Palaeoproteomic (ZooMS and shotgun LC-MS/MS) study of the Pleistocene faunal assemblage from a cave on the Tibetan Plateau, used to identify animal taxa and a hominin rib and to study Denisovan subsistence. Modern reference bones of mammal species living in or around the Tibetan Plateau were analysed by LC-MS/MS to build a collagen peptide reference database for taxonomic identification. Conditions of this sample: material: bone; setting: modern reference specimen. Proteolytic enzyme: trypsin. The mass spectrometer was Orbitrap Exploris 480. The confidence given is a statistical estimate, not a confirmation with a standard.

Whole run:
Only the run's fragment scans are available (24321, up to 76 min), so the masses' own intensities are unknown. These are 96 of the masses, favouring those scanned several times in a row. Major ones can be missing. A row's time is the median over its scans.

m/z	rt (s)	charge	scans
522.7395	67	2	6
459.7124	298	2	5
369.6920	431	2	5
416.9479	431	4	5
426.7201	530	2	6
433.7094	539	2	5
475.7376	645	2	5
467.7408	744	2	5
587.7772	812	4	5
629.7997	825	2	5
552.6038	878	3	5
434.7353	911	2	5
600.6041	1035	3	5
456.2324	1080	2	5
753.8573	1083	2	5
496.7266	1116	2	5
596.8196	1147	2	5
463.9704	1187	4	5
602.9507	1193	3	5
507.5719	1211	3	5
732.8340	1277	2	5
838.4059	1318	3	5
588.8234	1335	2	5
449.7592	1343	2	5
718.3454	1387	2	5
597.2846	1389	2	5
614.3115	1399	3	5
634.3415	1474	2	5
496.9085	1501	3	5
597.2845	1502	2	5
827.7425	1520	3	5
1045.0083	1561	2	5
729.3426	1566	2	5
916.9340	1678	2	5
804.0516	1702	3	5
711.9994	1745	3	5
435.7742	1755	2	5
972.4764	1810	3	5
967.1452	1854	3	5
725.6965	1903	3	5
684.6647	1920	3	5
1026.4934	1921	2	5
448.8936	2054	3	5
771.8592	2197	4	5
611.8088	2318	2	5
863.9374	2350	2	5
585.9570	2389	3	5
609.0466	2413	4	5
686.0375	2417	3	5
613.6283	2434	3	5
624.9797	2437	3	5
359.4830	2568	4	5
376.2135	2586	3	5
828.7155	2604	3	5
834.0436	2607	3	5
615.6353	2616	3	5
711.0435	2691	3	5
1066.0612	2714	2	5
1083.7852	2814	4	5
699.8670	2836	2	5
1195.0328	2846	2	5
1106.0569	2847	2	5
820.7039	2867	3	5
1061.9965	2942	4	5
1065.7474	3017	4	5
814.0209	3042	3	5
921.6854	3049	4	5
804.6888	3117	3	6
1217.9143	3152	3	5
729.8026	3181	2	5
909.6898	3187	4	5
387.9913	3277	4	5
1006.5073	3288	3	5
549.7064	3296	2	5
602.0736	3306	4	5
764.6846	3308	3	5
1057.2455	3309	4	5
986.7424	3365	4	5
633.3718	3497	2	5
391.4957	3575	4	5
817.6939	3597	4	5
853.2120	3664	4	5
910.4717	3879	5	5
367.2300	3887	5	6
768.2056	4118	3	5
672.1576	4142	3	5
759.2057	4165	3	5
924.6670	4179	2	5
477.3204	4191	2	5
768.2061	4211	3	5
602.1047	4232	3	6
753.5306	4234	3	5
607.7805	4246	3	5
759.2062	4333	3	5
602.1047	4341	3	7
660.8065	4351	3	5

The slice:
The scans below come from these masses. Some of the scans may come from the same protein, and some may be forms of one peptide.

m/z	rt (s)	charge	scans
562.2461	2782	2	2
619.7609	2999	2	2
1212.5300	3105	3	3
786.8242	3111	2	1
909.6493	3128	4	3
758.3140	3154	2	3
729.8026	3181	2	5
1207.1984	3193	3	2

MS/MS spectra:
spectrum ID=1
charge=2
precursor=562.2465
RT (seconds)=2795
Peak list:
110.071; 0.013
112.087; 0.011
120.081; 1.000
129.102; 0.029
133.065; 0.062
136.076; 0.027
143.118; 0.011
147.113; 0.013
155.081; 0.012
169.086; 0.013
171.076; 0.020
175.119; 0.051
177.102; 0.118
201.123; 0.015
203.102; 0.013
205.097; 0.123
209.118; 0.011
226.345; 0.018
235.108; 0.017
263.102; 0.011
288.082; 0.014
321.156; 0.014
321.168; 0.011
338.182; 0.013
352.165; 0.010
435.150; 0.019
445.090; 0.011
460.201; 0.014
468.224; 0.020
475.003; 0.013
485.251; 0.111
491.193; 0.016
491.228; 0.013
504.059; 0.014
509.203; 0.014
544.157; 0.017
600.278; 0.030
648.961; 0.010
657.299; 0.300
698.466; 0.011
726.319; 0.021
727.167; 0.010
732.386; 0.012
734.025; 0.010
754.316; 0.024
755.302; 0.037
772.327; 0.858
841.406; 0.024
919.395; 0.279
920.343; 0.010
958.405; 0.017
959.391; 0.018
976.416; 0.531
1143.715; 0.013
Labelled peaks:
175.119 → y1+
338.182 → y2+
485.251 → y3+
600.278 → y4+
657.299 → y5+
772.327 → y6+
919.395 → y7+
460.201 → y7++
976.416 → y8+
205.097 → b2+
352.165 → b3+
321.156 → y2-NH3+
468.224 → y3-NH3+
754.316 → y6-H2O+
755.302 → y6-NH3+
958.405 → y8-H2O+
959.391 → y8-NH3+
177.102 → a2+
235.108 → int(FD-CO)
263.102 → int(FD)
288.082 → int(DGD)
435.150 → int(FDGD)
112.087 → imm. R-NH3
120.081 → imm. F
136.076 → imm. Y
Putative peptide: FGFDGDFYR, probability 99%
From: Collagen type I alpha 2 chain (COL1A2, A0A8C6E6G6, Moschus moschiferus)

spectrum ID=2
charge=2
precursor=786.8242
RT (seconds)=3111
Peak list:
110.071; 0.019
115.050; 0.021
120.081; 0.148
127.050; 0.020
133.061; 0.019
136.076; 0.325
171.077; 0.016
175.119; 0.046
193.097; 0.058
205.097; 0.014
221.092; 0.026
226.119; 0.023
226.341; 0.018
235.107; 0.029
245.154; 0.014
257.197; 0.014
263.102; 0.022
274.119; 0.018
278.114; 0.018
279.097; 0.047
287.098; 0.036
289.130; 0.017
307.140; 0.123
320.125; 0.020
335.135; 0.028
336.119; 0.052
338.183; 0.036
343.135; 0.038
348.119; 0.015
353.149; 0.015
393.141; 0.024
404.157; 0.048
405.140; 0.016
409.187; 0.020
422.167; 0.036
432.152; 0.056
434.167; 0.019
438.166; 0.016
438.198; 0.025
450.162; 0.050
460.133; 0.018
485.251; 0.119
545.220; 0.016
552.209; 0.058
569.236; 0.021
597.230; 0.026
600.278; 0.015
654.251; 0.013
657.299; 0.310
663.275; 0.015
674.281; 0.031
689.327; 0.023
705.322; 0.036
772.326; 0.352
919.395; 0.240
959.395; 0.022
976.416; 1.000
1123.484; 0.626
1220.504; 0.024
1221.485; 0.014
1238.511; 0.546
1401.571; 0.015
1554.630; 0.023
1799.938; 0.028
Against scan 1, this peptide measures about 449.16 Da heavier. Recurring here: that scan's y1+, y2+, y3+, y4+, y5+, y6+, y7+ and y8+. Shifted by that mass: scan 1's b2+ to 654.251 (b7+ here).
Labelled peaks:
175.119 → y1+
338.183 → y2+
485.251 → y3+
600.278 → y4+
657.299 → y5+
772.326 → y6+
919.395 → y7+
976.416 → y8+
1123.484 → y9+
1238.511 → y10+
1401.571 → y11+
115.050 → b2+
335.135 → b4+
450.162 → b5+
597.230 → b6+
654.251 → b7+
959.395 → y8-NH3+
1220.504 → y10-H2O+
1221.485 → y10-NH3+
432.152 → b5-H2O+
307.140 → a4+
422.167 → a5+
569.236 → a6+
193.097 → int(GY-CO)
205.097 → int(FG)
221.092 → int(GY)
235.107 → int(DF-CO)
263.102 → int(DF)
278.114 → int(GGY)
279.097 → int(YD)
320.125 → int(DFG)
336.119 → int(GYD)
393.141 → int(GGYD)
120.081 → imm. F
136.076 → imm. Y
Putative peptide: GGGYDFGFDGDFYR, probability 99%
From: Collagen type I alpha 2 chain (COL1A2, A0A8C6E6G6, Moschus moschiferus)

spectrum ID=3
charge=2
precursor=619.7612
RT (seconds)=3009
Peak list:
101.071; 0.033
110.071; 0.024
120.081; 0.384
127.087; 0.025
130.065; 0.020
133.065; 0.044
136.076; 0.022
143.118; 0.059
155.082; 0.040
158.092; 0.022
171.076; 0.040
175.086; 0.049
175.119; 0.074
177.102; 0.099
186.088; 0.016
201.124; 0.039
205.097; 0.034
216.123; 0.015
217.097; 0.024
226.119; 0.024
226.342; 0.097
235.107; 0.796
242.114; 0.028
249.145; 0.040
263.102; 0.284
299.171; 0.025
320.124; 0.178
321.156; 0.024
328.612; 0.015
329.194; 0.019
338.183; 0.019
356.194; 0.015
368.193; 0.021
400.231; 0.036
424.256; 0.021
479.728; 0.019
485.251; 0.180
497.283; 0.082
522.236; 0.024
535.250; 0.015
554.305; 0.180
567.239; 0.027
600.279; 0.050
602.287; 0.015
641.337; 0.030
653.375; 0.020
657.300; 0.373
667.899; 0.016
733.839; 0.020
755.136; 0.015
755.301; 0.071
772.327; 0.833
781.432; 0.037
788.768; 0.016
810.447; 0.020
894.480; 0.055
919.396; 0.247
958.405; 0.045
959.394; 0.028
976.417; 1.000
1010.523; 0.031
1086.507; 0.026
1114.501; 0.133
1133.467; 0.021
Against scan 1, this peptide measures about 115.03 Da heavier. Shared peaks include scan 1's y1+, y2+, y3+, y4+, y5+, y6+, y7+ and y8+. Shifted by that mass: that scan's b2+ to 320.124 (b3+ here).
Labelled peaks:
175.119 → y1+
338.183 → y2+
485.251 → y3+
600.279 → y4+
657.300 → y5+
772.327 → y6+
919.396 → y7+
976.417 → y8+
263.102 → b2+
320.124 → b3+
158.092 → y1-NH3+
321.156 → y2-NH3+
755.301 → y6-NH3+
958.405 → y8-H2O+
959.394 → y8-NH3+
235.107 → a2+
177.102 → int(FG-CO)
205.097 → int(FG)
120.081 → imm. F
136.076 → imm. Y
Putative peptide: DFGFDGDFYR, probability 99%
From: Collagen type I alpha 2 chain (COL1A2, A0A8C6E6G6, Moschus moschiferus)

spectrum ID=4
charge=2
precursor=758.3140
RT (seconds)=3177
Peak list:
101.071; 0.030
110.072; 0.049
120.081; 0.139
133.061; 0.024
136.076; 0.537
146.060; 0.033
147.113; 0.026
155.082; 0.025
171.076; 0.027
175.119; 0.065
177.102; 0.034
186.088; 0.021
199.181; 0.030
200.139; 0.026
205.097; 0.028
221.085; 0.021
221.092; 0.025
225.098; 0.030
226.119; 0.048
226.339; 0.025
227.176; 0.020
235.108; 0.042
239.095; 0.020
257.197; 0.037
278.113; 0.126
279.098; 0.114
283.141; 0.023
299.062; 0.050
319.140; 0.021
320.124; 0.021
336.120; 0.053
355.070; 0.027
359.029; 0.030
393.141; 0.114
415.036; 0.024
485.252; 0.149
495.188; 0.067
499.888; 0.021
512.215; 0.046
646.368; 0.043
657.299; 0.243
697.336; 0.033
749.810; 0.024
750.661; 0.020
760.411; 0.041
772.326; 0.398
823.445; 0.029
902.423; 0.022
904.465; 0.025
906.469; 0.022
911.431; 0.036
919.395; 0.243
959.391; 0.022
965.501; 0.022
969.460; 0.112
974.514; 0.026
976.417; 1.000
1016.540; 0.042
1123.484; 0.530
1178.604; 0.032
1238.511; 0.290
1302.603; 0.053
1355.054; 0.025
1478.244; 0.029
Relative to scan 2, this peptide measures about 57.02 Da lighter. Shared peaks include that scan's y1+, y3+, y5+, y6+, y7+, y8+, y9+ and y10+. Moved by the same mass: scan 2's b4+ to 278.113 (b3+ here), b5+ to 393.141 (b4+ here).
Labelled peaks:
175.119 → y1+
485.252 → y3+
657.299 → y5+
772.326 → y6+
919.395 → y7+
976.417 → y8+
1123.484 → y9+
1238.511 → y10+
278.113 → b3+
393.141 → b4+
959.391 → y8-NH3+
177.102 → int(FG-CO)
205.097 → int(FG)
221.092 → int(GY)
279.098 → int(YD)
320.124 → int(DFG)
336.120 → int(GYD)
120.081 → imm. F
136.076 → imm. Y
Putative peptide: GGYDFGFDGDFYR, probability 99%
From: Collagen type I alpha 2 chain (COL1A2, A0A8C6E6G6, Moschus moschiferus)

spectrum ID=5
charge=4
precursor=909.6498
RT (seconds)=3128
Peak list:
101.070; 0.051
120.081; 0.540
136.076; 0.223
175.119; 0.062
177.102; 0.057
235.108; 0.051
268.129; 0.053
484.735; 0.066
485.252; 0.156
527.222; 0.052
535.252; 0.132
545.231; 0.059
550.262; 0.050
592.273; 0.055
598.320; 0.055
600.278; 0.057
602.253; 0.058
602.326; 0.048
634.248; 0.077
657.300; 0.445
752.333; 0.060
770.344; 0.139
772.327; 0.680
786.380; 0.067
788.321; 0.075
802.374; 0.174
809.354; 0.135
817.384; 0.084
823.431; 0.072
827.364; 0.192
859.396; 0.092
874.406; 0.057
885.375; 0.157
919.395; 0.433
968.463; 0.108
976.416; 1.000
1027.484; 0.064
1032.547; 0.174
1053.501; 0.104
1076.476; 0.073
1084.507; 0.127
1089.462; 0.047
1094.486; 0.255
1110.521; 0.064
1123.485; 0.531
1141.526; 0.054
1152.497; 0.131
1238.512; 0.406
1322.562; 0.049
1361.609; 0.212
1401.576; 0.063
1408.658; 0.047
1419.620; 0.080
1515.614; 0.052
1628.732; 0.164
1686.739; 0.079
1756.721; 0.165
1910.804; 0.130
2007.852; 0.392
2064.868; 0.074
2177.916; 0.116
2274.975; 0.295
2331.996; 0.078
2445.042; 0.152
Relative to scan 2, this peptide measures about 2062.94 Da heavier. Shared peaks include that scan's y4+, y5+, y6+, y7+, y8+, y9+, y10+ and y11+.
Labelled peaks:
175.119 → y1+
485.252 → y3+
600.278 → y4+
657.300 → y5+
772.327 → y6+
919.395 → y7+
976.416 → y8+
1123.485 → y9+
1238.512 → y10+
1401.576 → y11+
1515.614 → y13+
1756.721 → y16+
1910.804 → y18+
2007.852 → y19+
2064.868 → y20+
2177.916 → y21+
1089.462 → y21++
2274.975 → y22+
2331.996 → y23+
2445.042 → y24+
545.231 → b6+
602.253 → b7+
770.344 → b9+
827.364 → b10+
1094.486 → b13+
1361.609 → b16+
1628.732 → b19+
527.222 → b6-H2O+
752.333 → b9-H2O+
809.354 → b10-H2O+
1076.476 → b13-H2O+
268.129 → int(GPP[+15.9949])
535.252 → int(PP[+15.9949]GPP[+15.9949]G)
101.070 → imm. Q
120.081 → imm. F
136.076 → imm. Y
Putative peptide: GSQGSQGPAGPP[+15.9949]GPP[+15.9949]GPP[+15.9949]GPPGPSGGGYDFGFDGDFYR, probability 60%; another sequence or form, probability 40%
From: Collagen type I alpha 2 chain (COL1A2, A0A8C6E6G6, Moschus moschiferus), if the peptide is right

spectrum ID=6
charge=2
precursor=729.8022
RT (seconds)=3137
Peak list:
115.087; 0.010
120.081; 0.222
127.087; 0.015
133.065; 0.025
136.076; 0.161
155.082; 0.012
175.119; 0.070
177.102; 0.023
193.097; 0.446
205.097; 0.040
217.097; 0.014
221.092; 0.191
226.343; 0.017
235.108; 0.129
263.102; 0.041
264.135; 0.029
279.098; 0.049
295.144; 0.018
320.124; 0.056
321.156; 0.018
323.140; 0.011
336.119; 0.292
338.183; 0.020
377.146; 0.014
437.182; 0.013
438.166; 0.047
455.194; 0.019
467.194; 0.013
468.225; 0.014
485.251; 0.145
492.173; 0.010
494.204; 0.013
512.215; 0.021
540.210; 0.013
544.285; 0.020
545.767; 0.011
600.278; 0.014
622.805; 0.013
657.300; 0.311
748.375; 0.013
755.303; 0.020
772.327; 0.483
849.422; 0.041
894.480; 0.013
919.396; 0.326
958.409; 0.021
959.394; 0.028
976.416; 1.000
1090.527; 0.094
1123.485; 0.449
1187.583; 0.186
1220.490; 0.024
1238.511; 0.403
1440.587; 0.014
Against scan 4, the neutral mass is about 57.02 Da lighter. Shared peaks include that scan's y1+, y3+, y5+, y6+, y7+, y8+, y9+ and y10+. Shifted by that mass: that scan's b3+ to 221.092 (b2+ here), b4+ to 336.119 (b3+ here).
Labelled peaks:
175.119 → y1+
338.183 → y2+
485.251 → y3+
600.278 → y4+
657.300 → y5+
772.327 → y6+
919.396 → y7+
976.416 → y8+
1123.485 → y9+
1238.511 → y10+
221.092 → b2+
336.119 → b3+
540.210 → b5+
321.156 → y2-NH3+
468.225 → y3-NH3+
755.303 → y6-NH3+
958.409 → y8-H2O+
959.394 → y8-NH3+
193.097 → a2+
512.215 → a5+
177.102 → int(FG-CO)
205.097 → int(FG)
235.108 → int(DF-CO)
263.102 → int(DF)
279.098 → int(YD)
320.124 → int(DFG)
377.146 → int(GFDG)
467.194 → int(DFGF)
120.081 → imm. F
136.076 → imm. Y
Putative peptide: GYDFGFDGDFYR, probability 99%
From: Collagen type I alpha 2 chain (COL1A2, A0A8C6E6G6, Moschus moschiferus)

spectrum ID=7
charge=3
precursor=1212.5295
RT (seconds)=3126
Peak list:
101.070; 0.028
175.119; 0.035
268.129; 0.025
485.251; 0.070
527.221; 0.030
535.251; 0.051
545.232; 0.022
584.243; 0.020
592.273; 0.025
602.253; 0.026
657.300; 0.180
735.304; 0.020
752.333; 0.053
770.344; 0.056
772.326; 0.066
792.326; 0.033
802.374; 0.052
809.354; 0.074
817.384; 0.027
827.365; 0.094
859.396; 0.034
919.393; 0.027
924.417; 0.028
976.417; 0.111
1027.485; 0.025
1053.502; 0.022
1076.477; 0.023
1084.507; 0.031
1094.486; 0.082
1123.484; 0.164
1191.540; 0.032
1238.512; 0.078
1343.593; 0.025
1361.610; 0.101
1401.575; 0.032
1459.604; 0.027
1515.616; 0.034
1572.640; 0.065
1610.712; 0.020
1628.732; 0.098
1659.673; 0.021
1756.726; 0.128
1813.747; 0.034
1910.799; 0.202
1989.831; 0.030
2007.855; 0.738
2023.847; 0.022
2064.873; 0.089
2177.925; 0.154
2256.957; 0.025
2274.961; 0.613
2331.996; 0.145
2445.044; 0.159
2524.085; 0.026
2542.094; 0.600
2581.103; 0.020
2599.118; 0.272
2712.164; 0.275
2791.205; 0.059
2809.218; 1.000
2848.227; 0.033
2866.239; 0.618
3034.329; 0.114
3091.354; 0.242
Relative to scan 2, the neutral mass is about 2062.93 Da heavier. The peaks in common include that scan's y3+, y5+, y6+, y7+, y8+, y9+, y10+ and y11+.
Labelled peaks:
175.119 → y1+
485.251 → y3+
657.300 → y5+
772.326 → y6+
919.393 → y7+
976.417 → y8+
1123.484 → y9+
1238.512 → y10+
1401.575 → y11+
1515.616 → y13+
1572.640 → y14+
1659.673 → y15+
1756.726 → y16+
1813.747 → y17+
1910.799 → y18+
2007.855 → y19+
2064.873 → y20+
2177.925 → y21+
2274.961 → y22+
2331.996 → y23+
2445.044 → y24+
2542.094 → y25+
2599.118 → y26+
2712.164 → y27+
2809.218 → y28+
2866.239 → y29+
3034.329 → y31+
3091.354 → y32+
545.232 → b6+
602.253 → b7+
770.344 → b9+
827.365 → b10+
924.417 → b11+
1094.486 → b13+
1191.540 → b14+
1361.610 → b16+
1628.732 → b19+
1989.831 → y19-H2O+
2256.957 → y22-H2O+
2524.085 → y25-H2O+
2581.103 → y26-H2O+
2791.205 → y28-H2O+
2848.227 → y29-H2O+
527.221 → b6-H2O+
584.243 → b7-H2O+
752.333 → b9-H2O+
809.354 → b10-H2O+
1076.477 → b13-H2O+
1343.593 → b16-H2O+
1610.712 → b19-H2O+
268.129 → int(GPP[+15.9949])
535.251 → int(PP[+15.9949]GPP[+15.9949]G)
101.070 → imm. Q
Putative peptide: GSQGSQGPAGPP[+15.9949]GPP[+15.9949]GPP[+15.9949]GPPGPSGGGYDFGFDGDFYR, probability 85%; another sequence or form, probability 15%
From: Collagen type I alpha 2 chain (COL1A2, A0A8C6E6G6, Moschus moschiferus)

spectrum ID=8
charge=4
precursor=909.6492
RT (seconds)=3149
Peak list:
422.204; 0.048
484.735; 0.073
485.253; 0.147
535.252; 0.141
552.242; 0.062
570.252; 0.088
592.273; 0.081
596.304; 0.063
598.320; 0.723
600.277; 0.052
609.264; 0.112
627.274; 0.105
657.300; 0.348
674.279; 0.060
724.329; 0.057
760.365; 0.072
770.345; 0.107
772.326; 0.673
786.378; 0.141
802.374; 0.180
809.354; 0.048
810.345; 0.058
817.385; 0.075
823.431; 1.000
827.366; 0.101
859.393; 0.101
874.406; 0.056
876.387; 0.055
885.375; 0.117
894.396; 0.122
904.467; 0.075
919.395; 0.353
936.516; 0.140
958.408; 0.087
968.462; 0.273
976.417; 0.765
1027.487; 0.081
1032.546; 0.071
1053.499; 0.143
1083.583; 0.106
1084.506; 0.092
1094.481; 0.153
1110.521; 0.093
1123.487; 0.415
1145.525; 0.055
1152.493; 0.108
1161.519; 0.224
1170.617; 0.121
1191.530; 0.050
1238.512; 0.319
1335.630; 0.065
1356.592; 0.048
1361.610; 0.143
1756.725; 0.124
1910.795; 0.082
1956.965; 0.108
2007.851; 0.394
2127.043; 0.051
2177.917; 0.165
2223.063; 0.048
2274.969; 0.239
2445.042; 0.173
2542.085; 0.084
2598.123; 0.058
Labelled peaks:
485.253 → y3+
600.277 → y4+
657.300 → y5+
772.326 → y6+
919.395 → y7+
976.417 → y8+
1123.487 → y9+
1238.512 → y10+
1756.725 → y16+
1910.795 → y18+
2007.851 → y19+
2177.917 → y21+
2274.969 → y22+
2445.042 → y24+
2542.085 → y25+
1356.592 → y27++
770.345 → b9+
827.366 → b10+
1094.481 → b13+
1191.530 → b14+
1361.610 → b16+
958.408 → y8-H2O+
809.354 → b10-H2O+
810.345 → b10-NH3+
422.204 → int(P[+15.9949]GPPG)
535.252 → int(PP[+15.9949]GPP[+15.9949]G)
Putative peptide: GSQGSQGPAGPP[+15.9949]GPP[+15.9949]GPP[+15.9949]GPPGPSGGGYDFGFDGDFYR, probability 25%; GSQGSQGPAGPP[+15.9949]GPP[+15.9949]GPPGPP[+15.9949]GPSGGGYDFGFDGDFYR, probability 5%; another sequence or form, probability 70%
The site of the modification is ambiguous.
From: Collagen type I alpha 2 chain (COL1A2, A0A8C6E6G6, Moschus moschiferus), if the peptide is right

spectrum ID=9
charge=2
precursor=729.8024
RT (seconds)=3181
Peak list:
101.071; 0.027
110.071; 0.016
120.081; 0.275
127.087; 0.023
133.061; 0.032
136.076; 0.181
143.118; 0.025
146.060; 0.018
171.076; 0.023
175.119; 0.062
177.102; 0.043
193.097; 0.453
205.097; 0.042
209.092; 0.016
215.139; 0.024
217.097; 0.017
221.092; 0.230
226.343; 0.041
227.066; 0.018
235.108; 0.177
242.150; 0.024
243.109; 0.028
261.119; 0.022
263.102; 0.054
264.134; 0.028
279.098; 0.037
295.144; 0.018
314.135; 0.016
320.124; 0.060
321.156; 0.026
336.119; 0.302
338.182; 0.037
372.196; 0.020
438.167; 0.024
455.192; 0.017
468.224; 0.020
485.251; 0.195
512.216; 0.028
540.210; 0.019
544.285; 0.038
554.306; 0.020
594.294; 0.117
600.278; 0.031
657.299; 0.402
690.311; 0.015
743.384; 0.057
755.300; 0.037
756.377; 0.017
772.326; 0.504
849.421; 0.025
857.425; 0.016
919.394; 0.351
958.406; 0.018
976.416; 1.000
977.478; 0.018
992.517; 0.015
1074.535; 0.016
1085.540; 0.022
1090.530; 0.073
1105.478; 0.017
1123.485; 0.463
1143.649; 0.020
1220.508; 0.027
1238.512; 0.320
The same precursor as scan 6. Recurring here: scan 6's y3+, y4+, y5+, y6+, y7+, y8+, y9+ and y10+.
Labelled peaks:
175.119 → y1+
338.182 → y2+
485.251 → y3+
600.278 → y4+
657.299 → y5+
772.326 → y6+
919.394 → y7+
976.416 → y8+
1123.485 → y9+
1238.512 → y10+
221.092 → b2+
336.119 → b3+
540.210 → b5+
321.156 → y2-NH3+
468.224 → y3-NH3+
755.300 → y6-NH3+
958.406 → y8-H2O+
1105.478 → y9-H2O+
1220.508 → y10-H2O+
193.097 → a2+
512.216 → a5+
177.102 → int(FG-CO)
205.097 → int(FG)
235.108 → int(DF-CO)
263.102 → int(DF)
279.098 → int(YD)
320.124 → int(DFG)
120.081 → imm. F
136.076 → imm. Y
Putative peptide: GYDFGFDGDFYR, probability 99%
From: Collagen type I alpha 2 chain (COL1A2, A0A8C6E6G6, Moschus moschiferus)

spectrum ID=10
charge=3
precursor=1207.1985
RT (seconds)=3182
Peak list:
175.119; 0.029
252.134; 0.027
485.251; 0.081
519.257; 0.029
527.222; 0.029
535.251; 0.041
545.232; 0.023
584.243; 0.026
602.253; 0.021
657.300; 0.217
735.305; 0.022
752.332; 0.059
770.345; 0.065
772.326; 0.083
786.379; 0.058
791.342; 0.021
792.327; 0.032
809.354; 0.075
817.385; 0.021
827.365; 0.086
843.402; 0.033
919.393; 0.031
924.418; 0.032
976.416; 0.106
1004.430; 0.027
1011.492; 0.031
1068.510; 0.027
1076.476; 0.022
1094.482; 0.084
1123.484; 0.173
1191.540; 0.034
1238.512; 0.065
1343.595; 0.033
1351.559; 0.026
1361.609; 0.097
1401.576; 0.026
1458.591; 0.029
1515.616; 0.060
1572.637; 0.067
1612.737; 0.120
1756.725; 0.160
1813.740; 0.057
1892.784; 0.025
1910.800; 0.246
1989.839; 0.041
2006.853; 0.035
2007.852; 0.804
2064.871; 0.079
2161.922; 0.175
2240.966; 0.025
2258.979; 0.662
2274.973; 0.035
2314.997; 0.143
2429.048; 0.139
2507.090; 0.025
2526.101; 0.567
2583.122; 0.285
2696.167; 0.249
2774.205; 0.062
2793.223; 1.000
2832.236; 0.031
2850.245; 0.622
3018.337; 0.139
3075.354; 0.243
Compared with scan 7, this peptide measures about 15.99 Da lighter. The peaks in common include that scan's y11+, y13+, y14+, y16+, y17+, y18+, y19+ and y20+. Shifted by that mass: that scan's b19+ to 1612.737, y21+ to 2161.922, y22+ to 2258.979, y24+ to 2429.048, y25+ to 2526.101.
Labelled peaks:
175.119 → y1+
485.251 → y3+
657.300 → y5+
772.326 → y6+
919.393 → y7+
976.416 → y8+
1123.484 → y9+
1238.512 → y10+
1401.576 → y11+
1458.591 → y12+
1515.616 → y13+
1572.637 → y14+
1756.725 → y16+
1813.740 → y17+
1910.800 → y18+
2007.852 → y19+
1004.430 → y19++
2064.871 → y20+
2161.922 → y21+
2258.979 → y22+
2429.048 → y24+
2526.101 → y25+
2583.122 → y26+
2696.167 → y27+
2793.223 → y28+
2850.245 → y29+
3018.337 → y31+
3075.354 → y32+
545.232 → b6+
602.253 → b7+
770.345 → b9+
827.365 → b10+
924.418 → b11+
1094.482 → b13+
1191.540 → b14+
1361.609 → b16+
1612.737 → b19+
1892.784 → y18-H2O+
1989.839 → y19-H2O+
2240.966 → y22-H2O+
2832.236 → y29-H2O+
527.222 → b6-H2O+
584.243 → b7-H2O+
752.332 → b9-H2O+
809.354 → b10-H2O+
1076.476 → b13-H2O+
1343.595 → b16-H2O+
252.134 → int(GPP)
519.257 → int(PP[+15.9949]GPPG)
535.251 → int(PP[+15.9949]GPP[+15.9949]G)
Putative peptide: GSQGSQGPAGPP[+15.9949]GPP[+15.9949]GPPGPPGPSGGGYDFGFDGDFYR, probability 75%; another sequence or form, probability 25%
From: Collagen type I alpha 2 chain (COL1A2, A0A8C6E6G6, Moschus moschiferus), if the peptide is right

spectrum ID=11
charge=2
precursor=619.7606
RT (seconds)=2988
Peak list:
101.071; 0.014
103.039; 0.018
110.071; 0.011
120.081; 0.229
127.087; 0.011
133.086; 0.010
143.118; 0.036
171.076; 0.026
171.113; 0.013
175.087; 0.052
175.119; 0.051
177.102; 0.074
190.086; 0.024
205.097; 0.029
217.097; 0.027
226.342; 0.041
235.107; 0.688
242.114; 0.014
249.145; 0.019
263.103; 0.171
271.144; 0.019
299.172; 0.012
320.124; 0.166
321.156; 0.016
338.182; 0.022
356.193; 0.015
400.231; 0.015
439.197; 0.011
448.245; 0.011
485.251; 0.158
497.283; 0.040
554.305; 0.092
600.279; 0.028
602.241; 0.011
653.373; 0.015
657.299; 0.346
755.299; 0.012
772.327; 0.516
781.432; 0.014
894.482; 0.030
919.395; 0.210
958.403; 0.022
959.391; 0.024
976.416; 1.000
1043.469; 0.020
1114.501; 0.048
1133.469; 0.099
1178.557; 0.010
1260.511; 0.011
The same precursor as scan 3 and at about the same time. The peaks in common include that scan's y1+, y2+, y3+, y4+, y5+, y6+, y7+ and y8+.
Labelled peaks:
175.119 → y1+
338.182 → y2+
485.251 → y3+
600.279 → y4+
657.299 → y5+
772.327 → y6+
919.395 → y7+
976.416 → y8+
263.103 → b2+
320.124 → b3+
321.156 → y2-NH3+
755.299 → y6-NH3+
958.403 → y8-H2O+
959.391 → y8-NH3+
235.107 → a2+
177.102 → int(FG-CO)
205.097 → int(FG)
120.081 → imm. F
Putative peptide: DFGFDGDFYR, probability 99%
From: Collagen type I alpha 2 chain (COL1A2, A0A8C6E6G6, Moschus moschiferus)

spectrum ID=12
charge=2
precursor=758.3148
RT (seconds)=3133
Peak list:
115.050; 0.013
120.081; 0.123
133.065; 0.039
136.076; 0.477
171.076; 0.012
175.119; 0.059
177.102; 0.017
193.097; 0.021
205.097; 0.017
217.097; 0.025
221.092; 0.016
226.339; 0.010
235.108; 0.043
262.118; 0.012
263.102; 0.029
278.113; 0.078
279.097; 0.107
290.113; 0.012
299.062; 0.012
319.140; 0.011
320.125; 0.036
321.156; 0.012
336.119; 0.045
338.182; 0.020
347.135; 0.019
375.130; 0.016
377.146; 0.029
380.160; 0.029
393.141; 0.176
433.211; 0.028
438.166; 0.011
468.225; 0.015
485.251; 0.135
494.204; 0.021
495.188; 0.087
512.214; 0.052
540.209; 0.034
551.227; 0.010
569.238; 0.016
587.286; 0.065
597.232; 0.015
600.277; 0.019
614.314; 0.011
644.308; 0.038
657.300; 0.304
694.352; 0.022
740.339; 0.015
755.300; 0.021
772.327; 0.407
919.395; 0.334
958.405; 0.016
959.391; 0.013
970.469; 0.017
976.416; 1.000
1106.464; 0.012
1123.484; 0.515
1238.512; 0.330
Same precursor as scan 4. The peaks in common include scan 4's y1+, y3+, y5+, y6+, y7+, y8+, y9+ and y10+.
Labelled peaks:
175.119 → y1+
338.182 → y2+
485.251 → y3+
600.277 → y4+
657.300 → y5+
772.327 → y6+
919.395 → y7+
976.416 → y8+
1123.484 → y9+
1238.512 → y10+
115.050 → b2+
278.113 → b3+
393.141 → b4+
540.209 → b5+
597.232 → b6+
321.156 → y2-NH3+
468.225 → y3-NH3+
755.300 → y6-NH3+
958.405 → y8-H2O+
959.391 → y8-NH3+
1106.464 → y9-NH3+
375.130 → b4-H2O+
512.214 → a5+
569.238 → a6+
177.102 → int(FG-CO)
193.097 → int(GY-CO)
205.097 → int(FG)
221.092 → int(GY)
235.108 → int(DF-CO)
263.102 → int(DF)
279.097 → int(YD)
320.125 → int(DFG)
336.119 → int(GYD)
377.146 → int(GFDG)
120.081 → imm. F
136.076 → imm. Y
Putative peptide: GGYDFGFDGDFYR, probability 99%
From: Collagen type I alpha 2 chain (COL1A2, A0A8C6E6G6, Moschus moschiferus)

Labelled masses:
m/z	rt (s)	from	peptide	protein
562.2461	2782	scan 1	FGFDGDFYR	COL1A2
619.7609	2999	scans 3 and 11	DFGFDGDFYR	COL1A2
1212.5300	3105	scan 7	GSQGSQGPAGPP[+15.9949]GPP[+15.9949]GPP[+15.9949]GPPGPSGGGYDFGFDGDFYR	COL1A2
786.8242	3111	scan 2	GGGYDFGFDGDFYR	COL1A2
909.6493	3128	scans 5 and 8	GSQGSQGPAGPP[+15.9949]GPP[+15.9949]GPP[+15.9949]GPPGPSGGGYDFGFDGDFYR (uncertain)	COL1A2, if the peptide is right
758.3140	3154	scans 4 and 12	GGYDFGFDGDFYR	COL1A2
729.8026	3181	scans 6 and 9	GYDFGFDGDFYR	COL1A2
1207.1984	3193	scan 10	GSQGSQGPAGPP[+15.9949]GPP[+15.9949]GPPGPPGPSGGGYDFGFDGDFYR (uncertain)	COL1A2, if the peptide is right

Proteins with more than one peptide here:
- Scans 1, 2, 3, 4, 6, 7, 9, 11 and 12: 6 peptides of Collagen type I alpha 2 chain (COL1A2, A0A8C6E6G6, Moschus moschiferus). These scans cover residues 1079-1116 of its 1364 residues. Scans 5, 8 and 10 may belong here too.